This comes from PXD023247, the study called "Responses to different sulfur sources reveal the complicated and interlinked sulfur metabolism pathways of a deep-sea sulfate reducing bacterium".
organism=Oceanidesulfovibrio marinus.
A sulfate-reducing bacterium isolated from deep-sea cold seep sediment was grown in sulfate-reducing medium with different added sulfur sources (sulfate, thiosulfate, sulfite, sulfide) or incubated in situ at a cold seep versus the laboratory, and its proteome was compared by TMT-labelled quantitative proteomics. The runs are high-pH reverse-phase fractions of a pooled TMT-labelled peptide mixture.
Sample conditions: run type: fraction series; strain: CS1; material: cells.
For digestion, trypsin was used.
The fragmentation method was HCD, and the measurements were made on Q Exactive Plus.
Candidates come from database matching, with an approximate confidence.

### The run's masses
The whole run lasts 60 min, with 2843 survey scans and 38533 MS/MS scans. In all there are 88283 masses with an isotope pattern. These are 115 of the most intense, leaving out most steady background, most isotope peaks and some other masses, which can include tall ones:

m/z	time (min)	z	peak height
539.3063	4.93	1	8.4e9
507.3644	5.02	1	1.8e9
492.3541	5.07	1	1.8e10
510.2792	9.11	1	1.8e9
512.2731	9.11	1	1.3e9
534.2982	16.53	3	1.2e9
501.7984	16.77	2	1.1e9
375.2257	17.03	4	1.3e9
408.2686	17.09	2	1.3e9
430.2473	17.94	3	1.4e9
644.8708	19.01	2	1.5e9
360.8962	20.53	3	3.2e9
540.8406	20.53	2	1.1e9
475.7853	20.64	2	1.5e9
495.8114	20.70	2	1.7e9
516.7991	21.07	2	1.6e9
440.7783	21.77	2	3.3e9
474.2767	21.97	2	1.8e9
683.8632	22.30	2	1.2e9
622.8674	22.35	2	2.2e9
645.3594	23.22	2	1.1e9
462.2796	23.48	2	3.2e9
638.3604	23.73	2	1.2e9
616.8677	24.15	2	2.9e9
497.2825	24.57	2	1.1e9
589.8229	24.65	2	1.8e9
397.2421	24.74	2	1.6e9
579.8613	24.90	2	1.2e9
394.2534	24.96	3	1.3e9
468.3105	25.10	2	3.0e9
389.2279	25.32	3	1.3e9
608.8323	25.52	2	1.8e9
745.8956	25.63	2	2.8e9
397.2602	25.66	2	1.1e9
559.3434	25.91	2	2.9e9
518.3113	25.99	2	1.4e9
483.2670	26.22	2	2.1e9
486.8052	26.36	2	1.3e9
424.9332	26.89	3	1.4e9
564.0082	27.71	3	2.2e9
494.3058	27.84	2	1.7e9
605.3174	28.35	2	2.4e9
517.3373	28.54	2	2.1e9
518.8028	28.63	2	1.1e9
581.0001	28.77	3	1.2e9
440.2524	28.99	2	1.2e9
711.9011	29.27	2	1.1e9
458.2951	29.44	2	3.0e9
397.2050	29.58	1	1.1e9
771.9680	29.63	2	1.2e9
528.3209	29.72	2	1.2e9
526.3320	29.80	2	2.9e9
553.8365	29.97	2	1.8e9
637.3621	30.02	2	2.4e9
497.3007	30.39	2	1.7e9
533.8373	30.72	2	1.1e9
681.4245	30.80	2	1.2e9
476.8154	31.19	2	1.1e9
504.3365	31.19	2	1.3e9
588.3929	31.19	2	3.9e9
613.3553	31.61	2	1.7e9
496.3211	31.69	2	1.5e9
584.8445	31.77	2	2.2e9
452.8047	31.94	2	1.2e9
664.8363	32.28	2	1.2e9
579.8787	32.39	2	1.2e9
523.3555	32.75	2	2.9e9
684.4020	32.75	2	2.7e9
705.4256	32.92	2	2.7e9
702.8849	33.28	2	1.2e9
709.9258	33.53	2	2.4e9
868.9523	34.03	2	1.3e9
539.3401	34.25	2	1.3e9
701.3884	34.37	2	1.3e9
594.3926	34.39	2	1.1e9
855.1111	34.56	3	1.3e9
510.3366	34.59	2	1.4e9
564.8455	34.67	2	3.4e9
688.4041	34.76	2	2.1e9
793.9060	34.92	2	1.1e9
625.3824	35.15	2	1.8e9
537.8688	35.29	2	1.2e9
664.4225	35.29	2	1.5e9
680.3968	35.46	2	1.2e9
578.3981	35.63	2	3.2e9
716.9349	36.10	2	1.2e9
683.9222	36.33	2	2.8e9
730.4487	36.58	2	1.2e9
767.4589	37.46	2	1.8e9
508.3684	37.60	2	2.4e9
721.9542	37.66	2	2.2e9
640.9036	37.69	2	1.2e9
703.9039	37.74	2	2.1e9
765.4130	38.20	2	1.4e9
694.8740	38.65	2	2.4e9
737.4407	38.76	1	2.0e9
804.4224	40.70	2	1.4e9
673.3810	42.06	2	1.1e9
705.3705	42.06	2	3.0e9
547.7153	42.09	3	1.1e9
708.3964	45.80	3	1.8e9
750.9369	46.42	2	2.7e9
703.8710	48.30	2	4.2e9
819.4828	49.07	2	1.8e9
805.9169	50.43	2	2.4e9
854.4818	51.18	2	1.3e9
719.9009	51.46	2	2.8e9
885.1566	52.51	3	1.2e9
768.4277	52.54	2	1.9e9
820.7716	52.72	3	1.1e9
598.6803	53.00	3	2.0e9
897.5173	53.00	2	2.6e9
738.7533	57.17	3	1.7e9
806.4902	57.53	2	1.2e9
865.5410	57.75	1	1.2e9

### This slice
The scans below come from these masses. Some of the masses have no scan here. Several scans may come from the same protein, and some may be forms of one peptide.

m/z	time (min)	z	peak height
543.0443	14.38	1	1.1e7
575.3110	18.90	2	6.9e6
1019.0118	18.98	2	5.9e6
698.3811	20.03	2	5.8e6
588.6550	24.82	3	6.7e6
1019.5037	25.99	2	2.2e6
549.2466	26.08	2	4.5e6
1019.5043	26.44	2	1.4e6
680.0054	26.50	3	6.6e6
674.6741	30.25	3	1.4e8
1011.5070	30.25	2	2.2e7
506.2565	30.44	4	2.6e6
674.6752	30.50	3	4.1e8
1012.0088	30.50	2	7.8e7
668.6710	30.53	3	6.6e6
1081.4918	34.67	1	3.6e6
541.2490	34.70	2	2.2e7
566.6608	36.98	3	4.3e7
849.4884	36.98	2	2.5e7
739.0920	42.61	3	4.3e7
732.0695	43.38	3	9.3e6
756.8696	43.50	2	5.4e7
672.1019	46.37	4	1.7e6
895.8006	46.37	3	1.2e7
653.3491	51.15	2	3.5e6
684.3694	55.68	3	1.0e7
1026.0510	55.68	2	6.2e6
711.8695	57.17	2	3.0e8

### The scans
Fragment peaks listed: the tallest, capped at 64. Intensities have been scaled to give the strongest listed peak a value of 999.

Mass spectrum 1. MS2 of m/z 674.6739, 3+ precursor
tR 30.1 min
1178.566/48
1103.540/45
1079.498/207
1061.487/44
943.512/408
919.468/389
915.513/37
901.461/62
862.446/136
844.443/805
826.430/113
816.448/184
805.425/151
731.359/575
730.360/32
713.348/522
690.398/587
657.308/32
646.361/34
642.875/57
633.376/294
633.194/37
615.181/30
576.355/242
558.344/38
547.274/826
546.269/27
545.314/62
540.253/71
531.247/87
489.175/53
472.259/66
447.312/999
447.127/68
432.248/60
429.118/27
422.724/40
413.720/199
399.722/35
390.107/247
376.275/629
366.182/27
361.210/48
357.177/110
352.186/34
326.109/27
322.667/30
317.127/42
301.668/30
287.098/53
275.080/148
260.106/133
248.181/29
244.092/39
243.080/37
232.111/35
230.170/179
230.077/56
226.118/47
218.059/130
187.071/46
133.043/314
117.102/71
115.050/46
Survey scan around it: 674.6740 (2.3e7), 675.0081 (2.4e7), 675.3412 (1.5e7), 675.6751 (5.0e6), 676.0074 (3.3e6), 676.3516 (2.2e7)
Best candidate: (+229.16)-MADPSIVC(+57.02)GGN(+0.98)GGEAK(+229.16)
Match confidence: 99%
Alternative assignments: none
Protein: Pyruvate:ferredoxin oxidoreductase (nifJ, A0ABX6NC80)
Ion assignments:
115.050 GG internal
133.043 Imm-C(cam)
187.071 AD internal
218.059 C(+57.02)G internal
230.077 GGN(+0.98) internal
230.170 tag ion
232.111 VC(+57.02)-CO internal
244.092 GGE internal
260.106 VC(+57.02) internal
275.080 C(+57.02)GG internal
287.098 GGN(+0.98)G internal
317.127 VC(+57.02)G internal
361.210 b1
376.275 y1
390.107 C(+57.02)GGN(+0.98) internal
422.724 y7-H2O^2
432.248 b2
447.312 y2
531.247 y9-H2O^2
540.253 y9^2
547.274 b3
558.344 y3-H2O
576.355 y3
633.376 y4
690.398 y5
713.348 b5-H2O
731.359 b5
805.425 y6
816.448 a6
826.430 b6-H2O
844.443 b6
862.446 y7
901.461 y8-H2O
915.513 a7
919.468 y8
943.512 b7
1061.487 y9-H2O
1079.498 y9
1103.540 b8
1178.566 y10

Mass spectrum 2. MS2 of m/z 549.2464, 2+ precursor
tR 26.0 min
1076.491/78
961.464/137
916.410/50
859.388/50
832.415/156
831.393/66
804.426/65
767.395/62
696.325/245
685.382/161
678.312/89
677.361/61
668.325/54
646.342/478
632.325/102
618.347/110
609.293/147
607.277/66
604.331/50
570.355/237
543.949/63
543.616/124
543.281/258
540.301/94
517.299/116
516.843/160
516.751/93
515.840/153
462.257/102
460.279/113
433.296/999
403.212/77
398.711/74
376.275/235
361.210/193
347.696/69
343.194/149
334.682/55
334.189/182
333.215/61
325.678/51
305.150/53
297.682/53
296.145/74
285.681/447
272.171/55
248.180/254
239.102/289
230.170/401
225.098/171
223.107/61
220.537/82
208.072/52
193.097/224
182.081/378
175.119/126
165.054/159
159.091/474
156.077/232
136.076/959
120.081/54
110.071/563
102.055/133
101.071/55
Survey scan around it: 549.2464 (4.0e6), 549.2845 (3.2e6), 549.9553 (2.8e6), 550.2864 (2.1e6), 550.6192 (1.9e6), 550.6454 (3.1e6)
Best candidate: (+229.16)-MTM(+15.99)SYGY
Match confidence: 99%
Alternative assignments: none
Protein: Pyruvate:ferredoxin oxidoreductase (nifJ, A0ABX6NC80)
Ion assignments:
136.076 Imm-Y
182.081 y1
230.170 tag ion
239.102 y2
333.215 a1
361.210 b1
462.257 b2
609.293 b3
632.325 b4-CH4SO
668.325 a4
678.312 b4-H2O
696.325 b4
831.393 a5
859.388 b5
916.410 b6

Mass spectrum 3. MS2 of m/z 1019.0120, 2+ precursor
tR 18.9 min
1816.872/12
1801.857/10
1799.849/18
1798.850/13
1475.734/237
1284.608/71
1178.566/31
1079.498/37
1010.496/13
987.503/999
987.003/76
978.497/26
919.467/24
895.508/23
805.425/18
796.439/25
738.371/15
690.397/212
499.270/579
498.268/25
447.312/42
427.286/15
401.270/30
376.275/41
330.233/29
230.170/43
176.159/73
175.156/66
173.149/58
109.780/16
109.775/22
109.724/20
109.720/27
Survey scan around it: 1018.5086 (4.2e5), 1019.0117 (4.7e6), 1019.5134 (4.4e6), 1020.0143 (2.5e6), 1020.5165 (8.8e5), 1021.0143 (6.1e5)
Compared with scan 1, this peptide measures about 15.01 Da heavier. Shared peaks include that scan's y1, y2 and y5.
Best candidate: (+229.16)-M(+15.99)ADPSIVC(+57.02)GGNGGEAK(+229.16)
Match confidence: 60%
Alternative assignments: other, probability 40%
Protein: Pyruvate:ferredoxin oxidoreductase (nifJ, A0ABX6NC80), if the peptide is right
Ion assignments:
230.170 tag ion
376.275 y1
447.312 y2
499.270 b3-CH4SO
690.397 y5
796.439 b6-CH4SO
895.508 b7-CH4SO
1010.496 precursor-NH3^2

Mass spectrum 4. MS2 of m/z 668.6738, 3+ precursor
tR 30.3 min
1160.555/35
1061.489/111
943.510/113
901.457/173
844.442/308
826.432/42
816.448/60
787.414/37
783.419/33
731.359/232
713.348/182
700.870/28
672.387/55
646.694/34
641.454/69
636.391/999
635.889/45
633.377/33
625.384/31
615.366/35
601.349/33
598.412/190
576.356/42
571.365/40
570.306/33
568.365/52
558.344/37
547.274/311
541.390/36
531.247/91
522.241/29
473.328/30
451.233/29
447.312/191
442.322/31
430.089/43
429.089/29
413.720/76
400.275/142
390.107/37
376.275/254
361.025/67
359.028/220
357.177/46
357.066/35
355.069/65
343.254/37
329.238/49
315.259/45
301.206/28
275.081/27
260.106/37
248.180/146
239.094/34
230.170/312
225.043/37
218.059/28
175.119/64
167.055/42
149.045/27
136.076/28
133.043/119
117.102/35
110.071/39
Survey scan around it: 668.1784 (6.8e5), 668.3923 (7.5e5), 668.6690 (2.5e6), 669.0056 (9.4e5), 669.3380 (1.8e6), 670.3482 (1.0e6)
Best candidate: no peptide assigned

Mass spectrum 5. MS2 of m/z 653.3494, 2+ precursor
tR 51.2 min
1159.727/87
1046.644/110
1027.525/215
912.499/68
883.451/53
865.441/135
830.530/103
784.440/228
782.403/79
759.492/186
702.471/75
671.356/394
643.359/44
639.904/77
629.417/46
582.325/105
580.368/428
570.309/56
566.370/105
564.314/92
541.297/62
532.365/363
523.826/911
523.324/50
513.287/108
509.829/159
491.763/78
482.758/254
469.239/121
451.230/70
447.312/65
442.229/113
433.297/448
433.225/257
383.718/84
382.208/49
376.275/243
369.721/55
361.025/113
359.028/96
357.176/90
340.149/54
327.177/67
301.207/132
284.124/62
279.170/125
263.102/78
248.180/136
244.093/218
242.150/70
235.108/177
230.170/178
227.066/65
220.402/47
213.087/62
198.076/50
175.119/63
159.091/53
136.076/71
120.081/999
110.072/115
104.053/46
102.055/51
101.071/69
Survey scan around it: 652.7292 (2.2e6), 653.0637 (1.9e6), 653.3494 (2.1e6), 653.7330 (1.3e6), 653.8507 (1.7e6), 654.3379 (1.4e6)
Best candidate: (+229.16)-APDGTLQDFL
Match confidence: 99%
Alternative assignments: none
Protein: Pyruvate:ferredoxin oxidoreductase (nifJ, A0ABX6NC80)
Ion assignments:
101.071 Imm-Q
120.081 Imm-F
230.170 tag ion
279.170 y2
301.207 b1
357.176 LQD internal
513.287 b3
570.309 b4
643.359 a5
671.356 b5
784.440 b6
912.499 b7
1027.525 b8

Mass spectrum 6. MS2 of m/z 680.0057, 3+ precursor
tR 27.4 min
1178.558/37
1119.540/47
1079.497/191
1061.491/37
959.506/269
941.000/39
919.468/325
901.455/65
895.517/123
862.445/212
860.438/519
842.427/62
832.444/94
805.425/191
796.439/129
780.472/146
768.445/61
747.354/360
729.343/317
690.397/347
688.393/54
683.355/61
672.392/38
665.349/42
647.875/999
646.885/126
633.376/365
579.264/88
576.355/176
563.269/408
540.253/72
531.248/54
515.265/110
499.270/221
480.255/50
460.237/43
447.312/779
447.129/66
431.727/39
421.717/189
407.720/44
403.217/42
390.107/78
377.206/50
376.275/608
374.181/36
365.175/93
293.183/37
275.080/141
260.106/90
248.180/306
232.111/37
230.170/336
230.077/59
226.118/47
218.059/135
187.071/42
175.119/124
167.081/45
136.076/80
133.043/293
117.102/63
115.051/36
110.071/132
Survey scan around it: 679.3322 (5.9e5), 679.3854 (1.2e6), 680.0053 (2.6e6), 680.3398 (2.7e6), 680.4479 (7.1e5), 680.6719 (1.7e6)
Against scan 1, this peptide measures about 16.00 Da heavier. Shared peaks include scan 1's y4, y5, y6, y7, y8, y9, y9^2 and y10. Moved by the same mass: that scan's b1 to 377.206, b3 to 563.269, b5 to 747.354, b6 to 860.438, b7 to 959.506.
Best candidate: (+229.16)-M(+15.99)ADPSIVC(+57.02)GGN(+0.98)GGEAK(+229.16)
Match confidence: 99%
Alternative assignments: none
Protein: Pyruvate:ferredoxin oxidoreductase (nifJ, A0ABX6NC80)
Ion assignments:
115.051 GG internal
133.043 Imm-C(cam)
187.071 AD internal
218.059 C(+57.02)G internal
230.077 GGN(+0.98) internal
230.170 tag ion
232.111 VC(+57.02)-CO internal
260.106 VC(+57.02) internal
275.080 C(+57.02)GG internal
376.275 y1
377.206 b1
390.107 C(+57.02)GGN(+0.98) internal
403.217 y6^2
431.727 y7^2
447.312 y2
460.237 y8^2
499.270 b3-CH4SO
531.248 y9-H2O^2
540.253 y9^2
563.269 b3
576.355 y3
633.376 y4
672.392 y5-H2O
683.355 b5-CH4SO
690.397 y5
729.343 b5-H2O
747.354 b5
796.439 b6-CH4SO
805.425 y6
832.444 a6
842.427 b6-H2O
860.438 b6
862.445 y7
901.455 y8-H2O
919.468 y8
959.506 b7
1061.491 y9-H2O
1079.497 y9
1119.540 b8
1178.558 y10

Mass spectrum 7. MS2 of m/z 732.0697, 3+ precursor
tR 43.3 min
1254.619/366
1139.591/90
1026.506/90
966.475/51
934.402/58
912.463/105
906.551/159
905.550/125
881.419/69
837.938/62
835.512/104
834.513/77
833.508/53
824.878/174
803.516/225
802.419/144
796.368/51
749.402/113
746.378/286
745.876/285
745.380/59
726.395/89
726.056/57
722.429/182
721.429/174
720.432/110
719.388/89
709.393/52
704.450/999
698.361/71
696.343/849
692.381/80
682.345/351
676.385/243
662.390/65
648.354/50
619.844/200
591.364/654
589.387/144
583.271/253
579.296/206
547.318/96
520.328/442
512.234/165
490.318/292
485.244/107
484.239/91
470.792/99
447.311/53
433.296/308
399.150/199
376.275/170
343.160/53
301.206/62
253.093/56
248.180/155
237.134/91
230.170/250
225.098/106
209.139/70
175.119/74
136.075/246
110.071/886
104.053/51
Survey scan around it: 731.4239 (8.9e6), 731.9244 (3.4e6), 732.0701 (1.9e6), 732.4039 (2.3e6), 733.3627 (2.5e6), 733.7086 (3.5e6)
Best candidate: (+229.16)-AYDIGYGGLDHVLASGK(+229.16)
Match confidence: 99%
Alternative assignments: none
Protein: Pyruvate:ferredoxin oxidoreductase (nifJ, A0ABX6NC80)
Ion assignments:
110.071 Imm-H
136.075 Imm-Y
209.139 HV-CO internal
225.098 DH-CO internal
230.170 tag ion
237.134 HV internal
253.093 DH internal
301.206 b1
343.160 GGLD internal
376.275 y1
433.296 y2
470.792 y7^2
520.328 y3
579.296 b3
591.364 y4
692.381 b4
696.343 b11^2
704.450 y5
726.056 precursor-H2O^3
726.395 precursor-NH3^3
745.876 b12^2
746.378 b12^2 M+1
749.402 b5
802.419 b13^2
803.516 y6
837.938 b14^2
912.463 b6
1026.506 b8
1139.591 b9
1254.619 b10

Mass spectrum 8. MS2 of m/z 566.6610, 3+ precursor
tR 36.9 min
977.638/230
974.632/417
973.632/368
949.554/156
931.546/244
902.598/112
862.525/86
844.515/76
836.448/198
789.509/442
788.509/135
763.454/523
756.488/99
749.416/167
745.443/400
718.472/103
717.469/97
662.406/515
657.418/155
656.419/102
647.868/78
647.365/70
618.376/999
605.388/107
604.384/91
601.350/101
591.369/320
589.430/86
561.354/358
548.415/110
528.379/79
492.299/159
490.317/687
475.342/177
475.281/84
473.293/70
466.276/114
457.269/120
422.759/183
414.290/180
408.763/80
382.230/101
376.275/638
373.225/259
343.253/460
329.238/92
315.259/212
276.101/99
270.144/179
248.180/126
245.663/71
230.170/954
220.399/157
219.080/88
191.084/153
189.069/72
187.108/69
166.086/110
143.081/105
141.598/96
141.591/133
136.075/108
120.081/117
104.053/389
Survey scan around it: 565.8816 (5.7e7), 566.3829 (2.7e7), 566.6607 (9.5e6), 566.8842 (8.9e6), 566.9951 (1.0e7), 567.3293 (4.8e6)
Best candidate: (+229.16)-VYVATVSMGANK(+229.16)
Match confidence: 99%
Alternative assignments: none
Protein: Pyruvate:ferredoxin oxidoreductase (nifJ, A0ABX6NC80)
Ion assignments:
104.053 Imm-M
136.075 Imm-Y
187.108 VS internal
189.069 MG internal
191.084 SM-CO internal
219.080 SM internal
230.170 tag ion
245.663 y2^2
276.101 SMG internal
329.238 b1
376.275 y1
473.293 y2-NH3
490.317 y2
492.299 b2
561.354 y3
591.369 b3
601.350 y4-NH3
618.376 y4
662.406 b4
745.443 b5-H2O
749.416 y5
763.454 b5
836.448 y6
844.515 b6-H2O
862.525 b6
931.546 b7-H2O
949.554 b7

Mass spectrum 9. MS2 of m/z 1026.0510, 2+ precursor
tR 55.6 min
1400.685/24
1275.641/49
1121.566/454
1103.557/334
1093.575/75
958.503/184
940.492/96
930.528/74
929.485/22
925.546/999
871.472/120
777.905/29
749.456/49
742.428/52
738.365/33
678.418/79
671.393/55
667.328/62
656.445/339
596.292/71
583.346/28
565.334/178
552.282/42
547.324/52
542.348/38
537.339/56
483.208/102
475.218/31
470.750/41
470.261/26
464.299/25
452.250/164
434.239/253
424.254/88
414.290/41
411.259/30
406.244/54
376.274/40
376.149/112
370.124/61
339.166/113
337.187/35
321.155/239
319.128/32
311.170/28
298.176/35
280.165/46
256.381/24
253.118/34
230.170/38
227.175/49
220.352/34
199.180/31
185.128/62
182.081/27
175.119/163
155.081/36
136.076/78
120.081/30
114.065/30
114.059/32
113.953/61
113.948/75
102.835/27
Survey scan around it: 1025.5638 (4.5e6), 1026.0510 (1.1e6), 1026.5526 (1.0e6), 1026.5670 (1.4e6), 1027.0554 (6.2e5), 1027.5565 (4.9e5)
Best candidate: (+229.16)-AIQEAESYPGPSLIIAY
Match confidence: 99%
Alternative assignments: none
Protein: Pyruvate:ferredoxin oxidoreductase (nifJ, A0ABX6NC80)
Ion assignments:
136.076 Imm-Y
182.081 y1
230.170 tag ion
253.118 y2
280.165 PSL-H2O internal
298.176 PSL internal
339.166 PGPS internal
411.259 PSLI internal
414.290 b2
452.250 PGPSL internal
542.348 b3
565.334 PGPSLI internal
671.393 b4
742.428 b5
871.472 b6
930.528 y9
940.492 b7-H2O
958.503 b7
1093.575 a8
1103.557 b8-H2O
1121.566 b8
1275.641 b10

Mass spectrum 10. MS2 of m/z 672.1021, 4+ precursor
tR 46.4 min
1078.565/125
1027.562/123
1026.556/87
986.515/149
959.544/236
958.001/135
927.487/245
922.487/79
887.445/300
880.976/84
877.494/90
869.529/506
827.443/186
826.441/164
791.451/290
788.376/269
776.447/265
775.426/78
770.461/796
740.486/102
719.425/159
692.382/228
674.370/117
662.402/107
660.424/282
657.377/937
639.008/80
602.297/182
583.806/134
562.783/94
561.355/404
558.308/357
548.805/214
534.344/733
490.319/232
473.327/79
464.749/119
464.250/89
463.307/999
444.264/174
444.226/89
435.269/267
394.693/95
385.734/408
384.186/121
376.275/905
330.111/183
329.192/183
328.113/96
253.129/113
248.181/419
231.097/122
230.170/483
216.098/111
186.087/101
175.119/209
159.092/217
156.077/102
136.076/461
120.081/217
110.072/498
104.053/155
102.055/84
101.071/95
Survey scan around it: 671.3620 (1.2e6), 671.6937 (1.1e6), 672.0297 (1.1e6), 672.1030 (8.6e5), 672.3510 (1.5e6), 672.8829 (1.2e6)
Best candidate: (+229.16)-DVNVLVMDTEVYSNTGGQASK(+229.16)
Match confidence: 99%
Alternative assignments: none
Protein: Pyruvate:ferredoxin oxidoreductase (nifJ, A0ABX6NC80)
Ion assignments:
101.071 Imm-Q
102.055 Imm-E
104.053 Imm-M
136.076 Imm-Y
186.087 GQ internal
216.098 NT internal
230.170 tag ion
231.097 TE internal
376.275 y1
444.264 b2
463.307 y2
534.344 y3
558.308 b3
657.377 b4
662.402 y4
719.425 y5
770.461 b5
776.447 y6
869.529 b6
877.494 y7
1078.565 y9

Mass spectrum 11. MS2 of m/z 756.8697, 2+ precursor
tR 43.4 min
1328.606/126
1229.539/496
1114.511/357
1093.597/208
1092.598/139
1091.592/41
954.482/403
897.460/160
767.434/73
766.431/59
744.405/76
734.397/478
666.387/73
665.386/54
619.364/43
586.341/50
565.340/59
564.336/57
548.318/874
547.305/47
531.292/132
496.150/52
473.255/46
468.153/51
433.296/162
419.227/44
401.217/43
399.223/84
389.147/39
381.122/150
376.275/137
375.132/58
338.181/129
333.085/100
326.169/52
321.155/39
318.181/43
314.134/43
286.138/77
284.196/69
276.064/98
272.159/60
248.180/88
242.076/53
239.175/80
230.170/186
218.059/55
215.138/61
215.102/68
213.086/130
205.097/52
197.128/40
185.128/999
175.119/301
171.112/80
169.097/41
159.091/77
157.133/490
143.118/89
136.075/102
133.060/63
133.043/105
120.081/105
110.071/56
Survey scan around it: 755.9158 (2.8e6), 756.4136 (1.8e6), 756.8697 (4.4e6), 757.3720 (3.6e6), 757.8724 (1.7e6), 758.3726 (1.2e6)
Best candidate: LAVDC(+57.02)GYWPLYR
Match confidence: 99%
Alternative assignments: none
Protein: Pyruvate:ferredoxin oxidoreductase (nifJ, A0ABX6NC80)
Ion assignments:
133.043 Imm-C(cam)
136.075 Imm-Y
143.118 AV-CO internal
157.133 a2
159.091 Imm-W
171.112 AV internal
175.119 y1
185.128 b2
215.102 VD internal
218.059 C(+57.02)G internal
276.064 DC(+57.02) internal
284.196 b3
286.138 AVD internal
321.155 y2-NH3
333.085 DC(+57.02)G internal
338.181 y2
375.132 VDC(+57.02) internal
381.122 C(+57.02)GY internal
399.223 b4
496.150 DC(+57.02)GY internal
531.292 y4-NH3
548.318 y4
734.397 y5
897.460 y6
954.482 y7
1114.511 y8
1229.539 y9
1328.606 y10

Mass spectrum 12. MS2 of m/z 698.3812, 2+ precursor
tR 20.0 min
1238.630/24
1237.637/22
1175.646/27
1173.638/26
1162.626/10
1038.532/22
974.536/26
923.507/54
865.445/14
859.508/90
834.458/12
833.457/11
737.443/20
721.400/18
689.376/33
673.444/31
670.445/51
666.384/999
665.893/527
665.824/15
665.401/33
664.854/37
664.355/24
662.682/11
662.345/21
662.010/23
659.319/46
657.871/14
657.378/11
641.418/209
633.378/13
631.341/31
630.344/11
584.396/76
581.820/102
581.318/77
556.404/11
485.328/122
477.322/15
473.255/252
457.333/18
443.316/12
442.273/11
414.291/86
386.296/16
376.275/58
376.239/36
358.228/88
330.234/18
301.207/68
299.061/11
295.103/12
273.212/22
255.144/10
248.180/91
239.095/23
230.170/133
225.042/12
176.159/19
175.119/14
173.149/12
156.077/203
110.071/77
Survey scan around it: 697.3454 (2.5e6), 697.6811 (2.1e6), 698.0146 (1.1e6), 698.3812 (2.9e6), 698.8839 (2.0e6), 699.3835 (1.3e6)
Best candidate: (+229.16)-QN(+0.98)ADM(+15.99)LTK(+229.16)
Match confidence: 60%
Alternative assignments: other, probability 40%
Protein: Pyruvate:ferredoxin oxidoreductase (nifJ, A0ABX6NC80), if the peptide is right
Ion assignments:
230.170 tag ion
330.234 a1
358.228 b1
376.275 y1
473.255 b2
477.322 y2
659.319 b4
666.384 precursor-CH4SO^2
673.444 y4-CH4SO
689.376 precursor-H2O^2
737.443 y4
834.458 y5-H2O
859.508 y6-CH4SO
923.507 y6
974.536 y7-CH4SO
1038.532 y7

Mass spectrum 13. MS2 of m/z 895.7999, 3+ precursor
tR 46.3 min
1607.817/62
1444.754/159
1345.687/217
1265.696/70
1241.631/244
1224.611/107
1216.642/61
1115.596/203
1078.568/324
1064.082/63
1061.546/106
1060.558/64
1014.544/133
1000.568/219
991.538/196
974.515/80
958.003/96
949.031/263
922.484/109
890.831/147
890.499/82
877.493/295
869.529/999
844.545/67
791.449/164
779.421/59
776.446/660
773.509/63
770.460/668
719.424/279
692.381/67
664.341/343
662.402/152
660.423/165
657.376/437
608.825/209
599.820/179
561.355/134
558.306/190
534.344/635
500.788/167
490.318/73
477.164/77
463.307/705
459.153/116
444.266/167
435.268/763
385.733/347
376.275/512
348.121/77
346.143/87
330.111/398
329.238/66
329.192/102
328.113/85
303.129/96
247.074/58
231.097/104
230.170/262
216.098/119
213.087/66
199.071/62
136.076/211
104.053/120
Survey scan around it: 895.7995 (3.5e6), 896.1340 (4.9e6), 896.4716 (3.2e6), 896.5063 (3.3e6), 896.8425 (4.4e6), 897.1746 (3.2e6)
Same neutral mass as scan 10, at another charge and at about the same time. The peaks in common include that scan's y1, y2, y3, y4, y5, y6, y7 and y9.
Best candidate: (+229.16)-DVNVLVMDTEVYSNTGGQASK(+229.16)
Match confidence: 98%
Alternative assignments: none
Protein: Pyruvate:ferredoxin oxidoreductase (nifJ, A0ABX6NC80)
Ion assignments:
104.053 Imm-M
136.076 Imm-Y
213.087 TE-H2O internal
216.098 NT internal
230.170 tag ion
231.097 TE internal
247.074 MD internal
303.129 SNT internal
330.111 MDT-H2O internal
346.143 VMD internal
348.121 MDT internal
376.275 y1
444.266 b2
463.307 y2
477.164 MDTE internal
534.344 y3
558.306 b3
657.376 b4
662.402 y4
719.424 y5
770.460 b5
776.446 y6
869.529 b6
877.493 y7
974.515 y8-NH3
991.538 y8
1000.568 b7
1060.558 y9-H2O
1061.546 y9-NH3
1078.568 y9
1115.596 b8
1216.642 b9
1224.611 y10-NH3
1241.631 y10
1345.687 b10
1444.754 b11
1607.817 b12

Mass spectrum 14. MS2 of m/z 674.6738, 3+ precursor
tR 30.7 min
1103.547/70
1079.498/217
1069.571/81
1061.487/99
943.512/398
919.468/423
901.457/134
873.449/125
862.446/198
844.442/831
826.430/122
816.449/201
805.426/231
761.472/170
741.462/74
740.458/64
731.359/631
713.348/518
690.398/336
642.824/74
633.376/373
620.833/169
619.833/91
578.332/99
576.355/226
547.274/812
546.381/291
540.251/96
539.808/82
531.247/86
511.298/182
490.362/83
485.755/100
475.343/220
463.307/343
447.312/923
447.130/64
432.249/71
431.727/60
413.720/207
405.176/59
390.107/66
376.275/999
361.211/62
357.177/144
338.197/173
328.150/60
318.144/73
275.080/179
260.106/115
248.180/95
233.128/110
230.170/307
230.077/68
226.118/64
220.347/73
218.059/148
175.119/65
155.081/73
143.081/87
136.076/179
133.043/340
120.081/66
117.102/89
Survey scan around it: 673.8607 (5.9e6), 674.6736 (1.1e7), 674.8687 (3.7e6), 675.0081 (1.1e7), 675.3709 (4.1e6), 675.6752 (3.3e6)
The same precursor as scan 1. Recurring here: scan 1's y3, y4, y5, y6, y7, y8, y9 and y9^2.
Best candidate: (+229.16)-MADPSIVC(+57.02)GGN(+0.98)GGEAK(+229.16)
Match confidence: 99%
Alternative assignments: none
Protein: Pyruvate:ferredoxin oxidoreductase (nifJ, A0ABX6NC80)
Ion assignments:
133.043 Imm-C(cam)
218.059 C(+57.02)G internal
230.077 GGN(+0.98) internal
230.170 tag ion
260.106 VC(+57.02) internal
275.080 C(+57.02)GG internal
361.211 b1
376.275 y1
390.107 C(+57.02)GGN(+0.98) internal
431.727 y7^2
432.249 b2
447.312 y2
531.247 y9-H2O^2
540.251 y9^2
547.274 b3
576.355 y3
633.376 y4
690.398 y5
713.348 b5-H2O
731.359 b5
805.426 y6
816.449 a6
826.430 b6-H2O
844.442 b6
862.446 y7
901.457 y8-H2O
919.468 y8
943.512 b7
1061.487 y9-H2O
1079.498 y9
1103.547 b8

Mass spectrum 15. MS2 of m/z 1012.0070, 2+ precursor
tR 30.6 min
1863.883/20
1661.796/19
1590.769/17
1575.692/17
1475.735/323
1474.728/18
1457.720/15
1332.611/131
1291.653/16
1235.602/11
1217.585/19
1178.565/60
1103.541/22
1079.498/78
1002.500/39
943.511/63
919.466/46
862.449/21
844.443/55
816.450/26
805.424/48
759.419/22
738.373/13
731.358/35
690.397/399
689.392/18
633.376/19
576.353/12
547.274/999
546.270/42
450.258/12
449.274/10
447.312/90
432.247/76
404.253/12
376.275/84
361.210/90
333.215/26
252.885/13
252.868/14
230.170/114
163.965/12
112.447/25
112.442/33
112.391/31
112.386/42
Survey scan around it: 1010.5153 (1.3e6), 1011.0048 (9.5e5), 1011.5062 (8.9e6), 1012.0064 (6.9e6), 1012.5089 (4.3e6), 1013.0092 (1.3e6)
Best candidate: (+229.16)-MADPSIVC(+57.02)GGN(+0.98)GGEAK(+229.16) isolated at M+1
Match confidence: 90%
Alternative assignments: none
Protein: Pyruvate:ferredoxin oxidoreductase (nifJ, A0ABX6NC80)
Ion assignments:
230.170 tag ion
333.215 a1
361.210 b1
376.275 y1
404.253 a2
432.247 b2
447.312 y2
547.274 b3
576.353 y3
633.376 y4
690.397 y5
731.358 b5
738.373 y13^2
805.424 y6
816.450 a6
844.443 b6
862.449 y7
919.466 y8
943.511 b7
1002.500 precursor-H2O^2
1079.498 y9
1103.541 b8
1178.565 y10
1217.585 b10
1291.653 y11
1332.611 b11
1457.720 y13-H2O
1475.735 y13
1575.692 b14
1590.769 y14
1661.796 y15

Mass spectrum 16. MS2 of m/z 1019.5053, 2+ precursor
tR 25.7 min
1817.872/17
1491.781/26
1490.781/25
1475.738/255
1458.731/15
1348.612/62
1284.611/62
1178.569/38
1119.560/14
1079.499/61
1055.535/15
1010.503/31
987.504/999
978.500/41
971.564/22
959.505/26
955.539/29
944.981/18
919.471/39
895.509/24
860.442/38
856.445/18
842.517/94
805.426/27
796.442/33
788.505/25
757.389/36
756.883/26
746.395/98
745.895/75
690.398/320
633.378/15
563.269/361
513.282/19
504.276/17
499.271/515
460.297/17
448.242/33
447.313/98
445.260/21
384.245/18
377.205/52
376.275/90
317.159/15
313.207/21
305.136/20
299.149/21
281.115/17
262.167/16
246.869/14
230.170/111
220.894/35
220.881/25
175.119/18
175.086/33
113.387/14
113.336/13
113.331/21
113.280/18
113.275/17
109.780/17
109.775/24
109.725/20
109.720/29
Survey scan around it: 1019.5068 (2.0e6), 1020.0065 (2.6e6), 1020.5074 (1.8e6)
Same neutral mass as scan 6, at another charge, but 2 min earlier. Recurring here: that scan's y1, y2, y4, y5, y6, y8, y9 and y10.
Best candidate: (+229.16)-M(+15.99)ADPSIVC(+57.02)GGN(+0.98)GGEAK(+229.16)
Match confidence: 99%
Alternative assignments: none
Protein: Pyruvate:ferredoxin oxidoreductase (nifJ, A0ABX6NC80)
Ion assignments:
230.170 tag ion
376.275 y1
377.205 b1
384.245 b2-CH4SO
447.313 y2
448.242 b2
499.271 b3-CH4SO
563.269 b3
633.378 y4
690.398 y5
796.442 b6-CH4SO
805.426 y6
860.442 b6
895.509 b7-CH4SO
919.471 y8
959.505 b7
987.504 precursor-CH4SO^2
1010.503 precursor-H2O^2
1055.535 b8-CH4SO
1079.499 y9
1178.569 y10
1284.611 b11-CH4SO
1348.612 b11
1475.738 y13

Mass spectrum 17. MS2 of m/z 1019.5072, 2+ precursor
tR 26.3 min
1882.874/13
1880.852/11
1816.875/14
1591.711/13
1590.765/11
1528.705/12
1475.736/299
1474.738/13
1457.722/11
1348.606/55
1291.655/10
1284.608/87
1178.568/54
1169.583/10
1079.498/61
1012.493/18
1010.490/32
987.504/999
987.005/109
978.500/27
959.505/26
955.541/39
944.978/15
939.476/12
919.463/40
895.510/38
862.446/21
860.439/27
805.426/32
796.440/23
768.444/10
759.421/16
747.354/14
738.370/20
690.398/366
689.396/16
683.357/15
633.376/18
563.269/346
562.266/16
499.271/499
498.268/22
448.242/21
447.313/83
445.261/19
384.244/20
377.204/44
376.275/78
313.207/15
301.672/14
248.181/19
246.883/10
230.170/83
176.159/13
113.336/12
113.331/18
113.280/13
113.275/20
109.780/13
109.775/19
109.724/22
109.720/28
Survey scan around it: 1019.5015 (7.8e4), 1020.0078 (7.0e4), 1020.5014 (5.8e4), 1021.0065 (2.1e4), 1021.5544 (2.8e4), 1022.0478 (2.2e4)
The same precursor as scan 16. Recurring here: scan 16's y2, y4, y5, y6, y8, y9, y10 and y13.
Best candidate: (+229.16)-M(+15.99)ADPSIVC(+57.02)GGN(+0.98)GGEAK(+229.16)
Match confidence: 99%
Alternative assignments: none
Protein: Pyruvate:ferredoxin oxidoreductase (nifJ, A0ABX6NC80)
Ion assignments:
230.170 tag ion
376.275 y1
377.204 b1
384.244 b2-CH4SO
447.313 y2
448.242 b2
499.271 b3-CH4SO
563.269 b3
633.376 y4
683.357 b5-CH4SO
690.398 y5
738.370 y13^2
747.354 b5
796.440 b6-CH4SO
805.426 y6
860.439 b6
862.446 y7
895.510 b7-CH4SO
919.463 y8
959.505 b7
987.504 precursor-CH4SO^2
1010.490 precursor-H2O^2
1079.498 y9
1169.583 b10-CH4SO
1178.568 y10
1284.608 b11-CH4SO
1291.655 y11
1348.606 b11
1457.722 y13-H2O
1475.736 y13
1590.765 y14

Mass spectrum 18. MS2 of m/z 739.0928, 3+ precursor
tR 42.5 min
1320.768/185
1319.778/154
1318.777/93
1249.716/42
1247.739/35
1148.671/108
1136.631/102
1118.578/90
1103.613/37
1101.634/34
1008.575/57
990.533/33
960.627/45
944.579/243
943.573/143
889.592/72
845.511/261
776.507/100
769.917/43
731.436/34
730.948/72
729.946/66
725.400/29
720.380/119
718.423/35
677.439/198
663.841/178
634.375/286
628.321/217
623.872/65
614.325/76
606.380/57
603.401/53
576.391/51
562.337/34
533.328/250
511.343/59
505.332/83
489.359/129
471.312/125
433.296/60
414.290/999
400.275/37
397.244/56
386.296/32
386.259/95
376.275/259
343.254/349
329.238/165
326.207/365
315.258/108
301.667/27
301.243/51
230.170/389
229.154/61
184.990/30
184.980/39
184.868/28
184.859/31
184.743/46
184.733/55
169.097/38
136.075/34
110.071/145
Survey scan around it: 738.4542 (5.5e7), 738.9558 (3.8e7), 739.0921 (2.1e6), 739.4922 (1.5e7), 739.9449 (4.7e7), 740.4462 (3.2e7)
Best candidate: (+229.16)-LLTETSEDHALVTSLK(+229.16)
Match confidence: 99%
Alternative assignments: none
Protein: Pyruvate:ferredoxin oxidoreductase (nifJ, A0ABX6NC80)
Ion assignments:
110.071 Imm-H
230.170 tag ion
315.258 a1
343.254 b1
376.275 y1
489.359 y2
576.391 y3
628.321 b9^2
663.841 b10^2
677.439 y4
720.380 b11^2
769.917 b12^2
776.507 y5
889.592 y6
960.627 y7
1118.578 b8

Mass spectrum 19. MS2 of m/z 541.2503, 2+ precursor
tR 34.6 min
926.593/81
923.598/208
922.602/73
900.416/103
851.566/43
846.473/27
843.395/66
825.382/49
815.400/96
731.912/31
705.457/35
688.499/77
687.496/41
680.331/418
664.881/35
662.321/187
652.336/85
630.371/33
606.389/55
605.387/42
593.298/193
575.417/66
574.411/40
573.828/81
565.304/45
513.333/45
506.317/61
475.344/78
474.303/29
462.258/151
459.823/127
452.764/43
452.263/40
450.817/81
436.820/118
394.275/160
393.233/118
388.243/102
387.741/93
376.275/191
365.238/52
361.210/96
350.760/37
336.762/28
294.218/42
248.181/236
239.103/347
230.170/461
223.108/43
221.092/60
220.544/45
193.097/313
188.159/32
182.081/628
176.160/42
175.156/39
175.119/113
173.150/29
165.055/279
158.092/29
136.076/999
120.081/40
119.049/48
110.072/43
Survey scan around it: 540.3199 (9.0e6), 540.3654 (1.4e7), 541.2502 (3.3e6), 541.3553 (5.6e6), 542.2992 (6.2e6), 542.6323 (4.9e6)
Relative to scan 2, the neutral mass is about 15.99 Da lighter. Shared peaks include scan 2's b1, b2, y1 and y2. Moved by the same mass: scan 2's b3 to 593.298, b4 to 680.331, b5 to 843.395, b6 to 900.416.
Best candidate: (+229.16)-MTMSYGY
Match confidence: 99%
Alternative assignments: none
Protein: Pyruvate:ferredoxin oxidoreductase (nifJ, A0ABX6NC80)
Ion assignments:
136.076 Imm-Y
182.081 y1
221.092 y2-H2O
230.170 tag ion
239.103 y2
361.210 b1
462.258 b2
565.304 a3
593.298 b3
652.336 a4
662.321 b4-H2O
680.331 b4
815.400 a5
825.382 b5-H2O
843.395 b5
900.416 b6

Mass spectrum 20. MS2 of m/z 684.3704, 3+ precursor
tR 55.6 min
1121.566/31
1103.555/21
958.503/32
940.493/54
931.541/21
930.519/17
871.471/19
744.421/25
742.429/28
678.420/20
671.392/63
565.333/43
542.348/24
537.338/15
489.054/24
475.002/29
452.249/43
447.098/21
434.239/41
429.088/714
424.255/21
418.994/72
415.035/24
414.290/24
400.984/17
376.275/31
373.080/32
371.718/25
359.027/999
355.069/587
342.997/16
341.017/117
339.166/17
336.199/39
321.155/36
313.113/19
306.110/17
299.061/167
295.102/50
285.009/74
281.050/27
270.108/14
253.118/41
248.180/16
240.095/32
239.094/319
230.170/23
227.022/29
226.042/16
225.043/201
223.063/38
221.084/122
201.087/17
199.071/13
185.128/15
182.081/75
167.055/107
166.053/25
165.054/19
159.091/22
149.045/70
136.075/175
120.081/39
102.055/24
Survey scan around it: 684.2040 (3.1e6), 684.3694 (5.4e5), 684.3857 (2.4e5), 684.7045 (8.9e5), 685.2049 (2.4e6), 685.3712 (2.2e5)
Same neutral mass as scan 9, at another charge and at about the same time. Shared peaks include that scan's b3, b4, b5, b6, b7, b8, y1 and y2.
Best candidate: (+229.16)-AIQEAESYPGPSLIIAY
Match confidence: 90%
Alternative assignments: none
Protein: Pyruvate:ferredoxin oxidoreductase (nifJ, A0ABX6NC80)
Ion assignments:
102.055 Imm-E
136.075 Imm-Y
182.081 y1
230.170 tag ion
253.118 y2
414.290 b2
542.348 b3
671.392 b4
742.429 b5
871.471 b6
940.493 b7-H2O
958.503 b7
1103.555 b8-H2O
1121.566 b8

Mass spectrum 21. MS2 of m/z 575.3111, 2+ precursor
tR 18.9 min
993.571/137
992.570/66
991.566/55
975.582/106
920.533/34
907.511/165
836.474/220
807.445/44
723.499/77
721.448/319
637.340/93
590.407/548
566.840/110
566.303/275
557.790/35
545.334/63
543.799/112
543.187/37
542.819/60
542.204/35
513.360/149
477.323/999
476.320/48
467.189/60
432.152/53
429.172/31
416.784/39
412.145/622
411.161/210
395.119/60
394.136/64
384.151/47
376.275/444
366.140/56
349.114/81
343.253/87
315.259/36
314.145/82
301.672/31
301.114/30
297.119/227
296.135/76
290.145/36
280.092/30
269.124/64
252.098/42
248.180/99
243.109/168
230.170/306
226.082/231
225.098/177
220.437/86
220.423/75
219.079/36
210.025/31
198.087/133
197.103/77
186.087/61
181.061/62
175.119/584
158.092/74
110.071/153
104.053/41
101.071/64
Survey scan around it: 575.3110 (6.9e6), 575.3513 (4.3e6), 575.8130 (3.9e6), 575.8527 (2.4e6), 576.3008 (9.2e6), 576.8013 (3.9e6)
Best candidate: QNADMLTK(+229.16)
Match confidence: 99%
Alternative assignments: none
Protein: Pyruvate:ferredoxin oxidoreductase (nifJ, A0ABX6NC80)
Ion assignments:
101.071 a1
104.053 Imm-M
158.092 NA-CO internal
186.087 NA internal
225.098 b2-H2O
226.082 b2-NH3
230.170 tag ion
243.109 b2
296.135 b3-H2O
297.119 b3-NH3
301.114 NAD internal
314.145 b3
376.275 y1
411.161 b4-H2O
412.145 b4-NH3
429.172 b4
432.152 NADM internal
477.323 y2
542.204 b5-H2O
543.187 b5-NH3
566.303 precursor-H2O^2
590.407 y3
721.448 y4
836.474 y5
907.511 y6

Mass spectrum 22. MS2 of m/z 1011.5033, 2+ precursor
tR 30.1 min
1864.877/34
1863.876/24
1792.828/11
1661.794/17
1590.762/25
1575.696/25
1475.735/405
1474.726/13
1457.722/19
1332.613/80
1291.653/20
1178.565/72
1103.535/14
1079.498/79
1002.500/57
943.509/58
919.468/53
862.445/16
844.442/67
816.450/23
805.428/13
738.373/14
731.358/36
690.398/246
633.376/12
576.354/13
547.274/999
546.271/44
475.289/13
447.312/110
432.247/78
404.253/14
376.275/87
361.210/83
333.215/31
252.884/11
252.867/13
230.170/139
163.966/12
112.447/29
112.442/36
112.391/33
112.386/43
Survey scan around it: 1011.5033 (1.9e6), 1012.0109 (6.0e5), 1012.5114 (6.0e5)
The same neutral mass as scan 14, at another charge. Shared peaks include scan 14's y2, y3, y4, y5, y6, y7, y8 and y9.
Best candidate: (+229.16)-MADPSIVC(+57.02)GGN(+0.98)GGEAK(+229.16)
Match confidence: 99%
Alternative assignments: none
Protein: Pyruvate:ferredoxin oxidoreductase (nifJ, A0ABX6NC80)
Ion assignments:
230.170 tag ion
333.215 a1
361.210 b1
376.275 y1
404.253 a2
432.247 b2
447.312 y2
547.274 b3
576.354 y3
633.376 y4
690.398 y5
731.358 b5
738.373 y13^2
805.428 y6
816.450 a6
844.442 b6
862.445 y7
919.468 y8
943.509 b7
1002.500 precursor-H2O^2
1079.498 y9
1103.535 b8
1178.565 y10
1291.653 y11
1332.613 b11
1457.722 y13-H2O
1475.735 y13
1575.696 b14
1590.762 y14
1661.794 y15

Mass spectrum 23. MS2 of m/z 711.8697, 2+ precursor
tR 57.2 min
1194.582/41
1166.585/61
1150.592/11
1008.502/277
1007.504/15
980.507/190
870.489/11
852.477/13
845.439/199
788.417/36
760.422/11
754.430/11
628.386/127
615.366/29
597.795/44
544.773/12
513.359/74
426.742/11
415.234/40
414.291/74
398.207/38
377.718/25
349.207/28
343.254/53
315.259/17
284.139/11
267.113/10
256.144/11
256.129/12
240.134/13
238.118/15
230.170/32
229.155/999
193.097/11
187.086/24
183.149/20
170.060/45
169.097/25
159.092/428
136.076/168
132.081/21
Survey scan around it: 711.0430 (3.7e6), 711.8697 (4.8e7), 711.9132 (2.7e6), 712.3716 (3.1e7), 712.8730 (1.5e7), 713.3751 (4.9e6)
Best candidate: (+229.16)-LAVDC(+57.02)GYWPL
Match confidence: 99%
Alternative assignments: none
Protein: Pyruvate:ferredoxin oxidoreductase (nifJ, A0ABX6NC80)
Ion assignments:
136.076 Imm-Y
159.092 Imm-W
229.155 y2
230.170 tag ion
256.144 WP-CO internal
284.139 WP internal
315.259 a1
343.254 b1
414.291 b2
415.234 y3
513.359 b3
628.386 b4
760.422 a5
788.417 b5
845.439 b6
980.507 a7
1008.502 b7
1166.585 a8
1194.582 b8

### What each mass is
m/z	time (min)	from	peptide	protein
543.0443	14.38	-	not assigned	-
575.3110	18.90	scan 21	QNADMLTK(+229.16)	nifJ
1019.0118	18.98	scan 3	(+229.16)-M(+15.99)ADPSIVC(+57.02)GGNGGEAK(+229.16) (uncertain)	nifJ, if the peptide is right
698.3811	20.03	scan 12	(+229.16)-QN(+0.98)ADM(+15.99)LTK(+229.16) (uncertain)	nifJ, if the peptide is right
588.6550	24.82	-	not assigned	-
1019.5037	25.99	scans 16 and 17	(+229.16)-M(+15.99)ADPSIVC(+57.02)GGN(+0.98)GGEAK(+229.16)	nifJ
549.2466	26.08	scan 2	(+229.16)-MTM(+15.99)SYGY	nifJ
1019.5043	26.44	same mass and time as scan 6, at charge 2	(+229.16)-M(+15.99)ADPSIVC(+57.02)GGN(+0.98)GGEAK(+229.16)	nifJ
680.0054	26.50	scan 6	(+229.16)-M(+15.99)ADPSIVC(+57.02)GGN(+0.98)GGEAK(+229.16)	nifJ
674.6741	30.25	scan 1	(+229.16)-MADPSIVC(+57.02)GGN(+0.98)GGEAK(+229.16)	nifJ
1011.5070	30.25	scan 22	(+229.16)-MADPSIVC(+57.02)GGN(+0.98)GGEAK(+229.16)	nifJ
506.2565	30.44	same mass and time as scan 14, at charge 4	(+229.16)-MADPSIVC(+57.02)GGN(+0.98)GGEAK(+229.16)	nifJ
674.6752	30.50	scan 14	(+229.16)-MADPSIVC(+57.02)GGN(+0.98)GGEAK(+229.16)	nifJ
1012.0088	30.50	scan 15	(+229.16)-MADPSIVC(+57.02)GGN(+0.98)GGEAK(+229.16) isolated at M+1	nifJ
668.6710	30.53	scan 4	not assigned	-
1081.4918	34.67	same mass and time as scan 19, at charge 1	(+229.16)-MTMSYGY	nifJ
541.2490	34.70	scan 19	(+229.16)-MTMSYGY	nifJ
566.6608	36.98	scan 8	(+229.16)-VYVATVSMGANK(+229.16)	nifJ
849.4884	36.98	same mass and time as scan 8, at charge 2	(+229.16)-VYVATVSMGANK(+229.16)	nifJ
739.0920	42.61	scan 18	(+229.16)-LLTETSEDHALVTSLK(+229.16)	nifJ
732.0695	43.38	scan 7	(+229.16)-AYDIGYGGLDHVLASGK(+229.16)	nifJ
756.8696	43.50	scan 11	LAVDC(+57.02)GYWPLYR	nifJ
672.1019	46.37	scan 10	(+229.16)-DVNVLVMDTEVYSNTGGQASK(+229.16)	nifJ
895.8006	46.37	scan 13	(+229.16)-DVNVLVMDTEVYSNTGGQASK(+229.16)	nifJ
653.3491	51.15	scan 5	(+229.16)-APDGTLQDFL	nifJ
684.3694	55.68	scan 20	(+229.16)-AIQEAESYPGPSLIIAY	nifJ
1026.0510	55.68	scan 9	(+229.16)-AIQEAESYPGPSLIIAY	nifJ
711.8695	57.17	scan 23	(+229.16)-LAVDC(+57.02)GYWPL	nifJ

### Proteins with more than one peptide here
- Scans 1, 2, 5, 6, 7, 8, 9, 10, 11, 13, 14, 15, 16, 17, 18, 19, 20, 21, 22 and 23: 11 peptides of Pyruvate:ferredoxin oxidoreductase (nifJ, A0ABX6NC80). These scans cover residues 935-958, 970-1007, 1032-1050, 1056-1072, 1093-1104, 1123-1132 and 1170-1185 of its 1219 residues. Scans 3 and 12 may belong here too.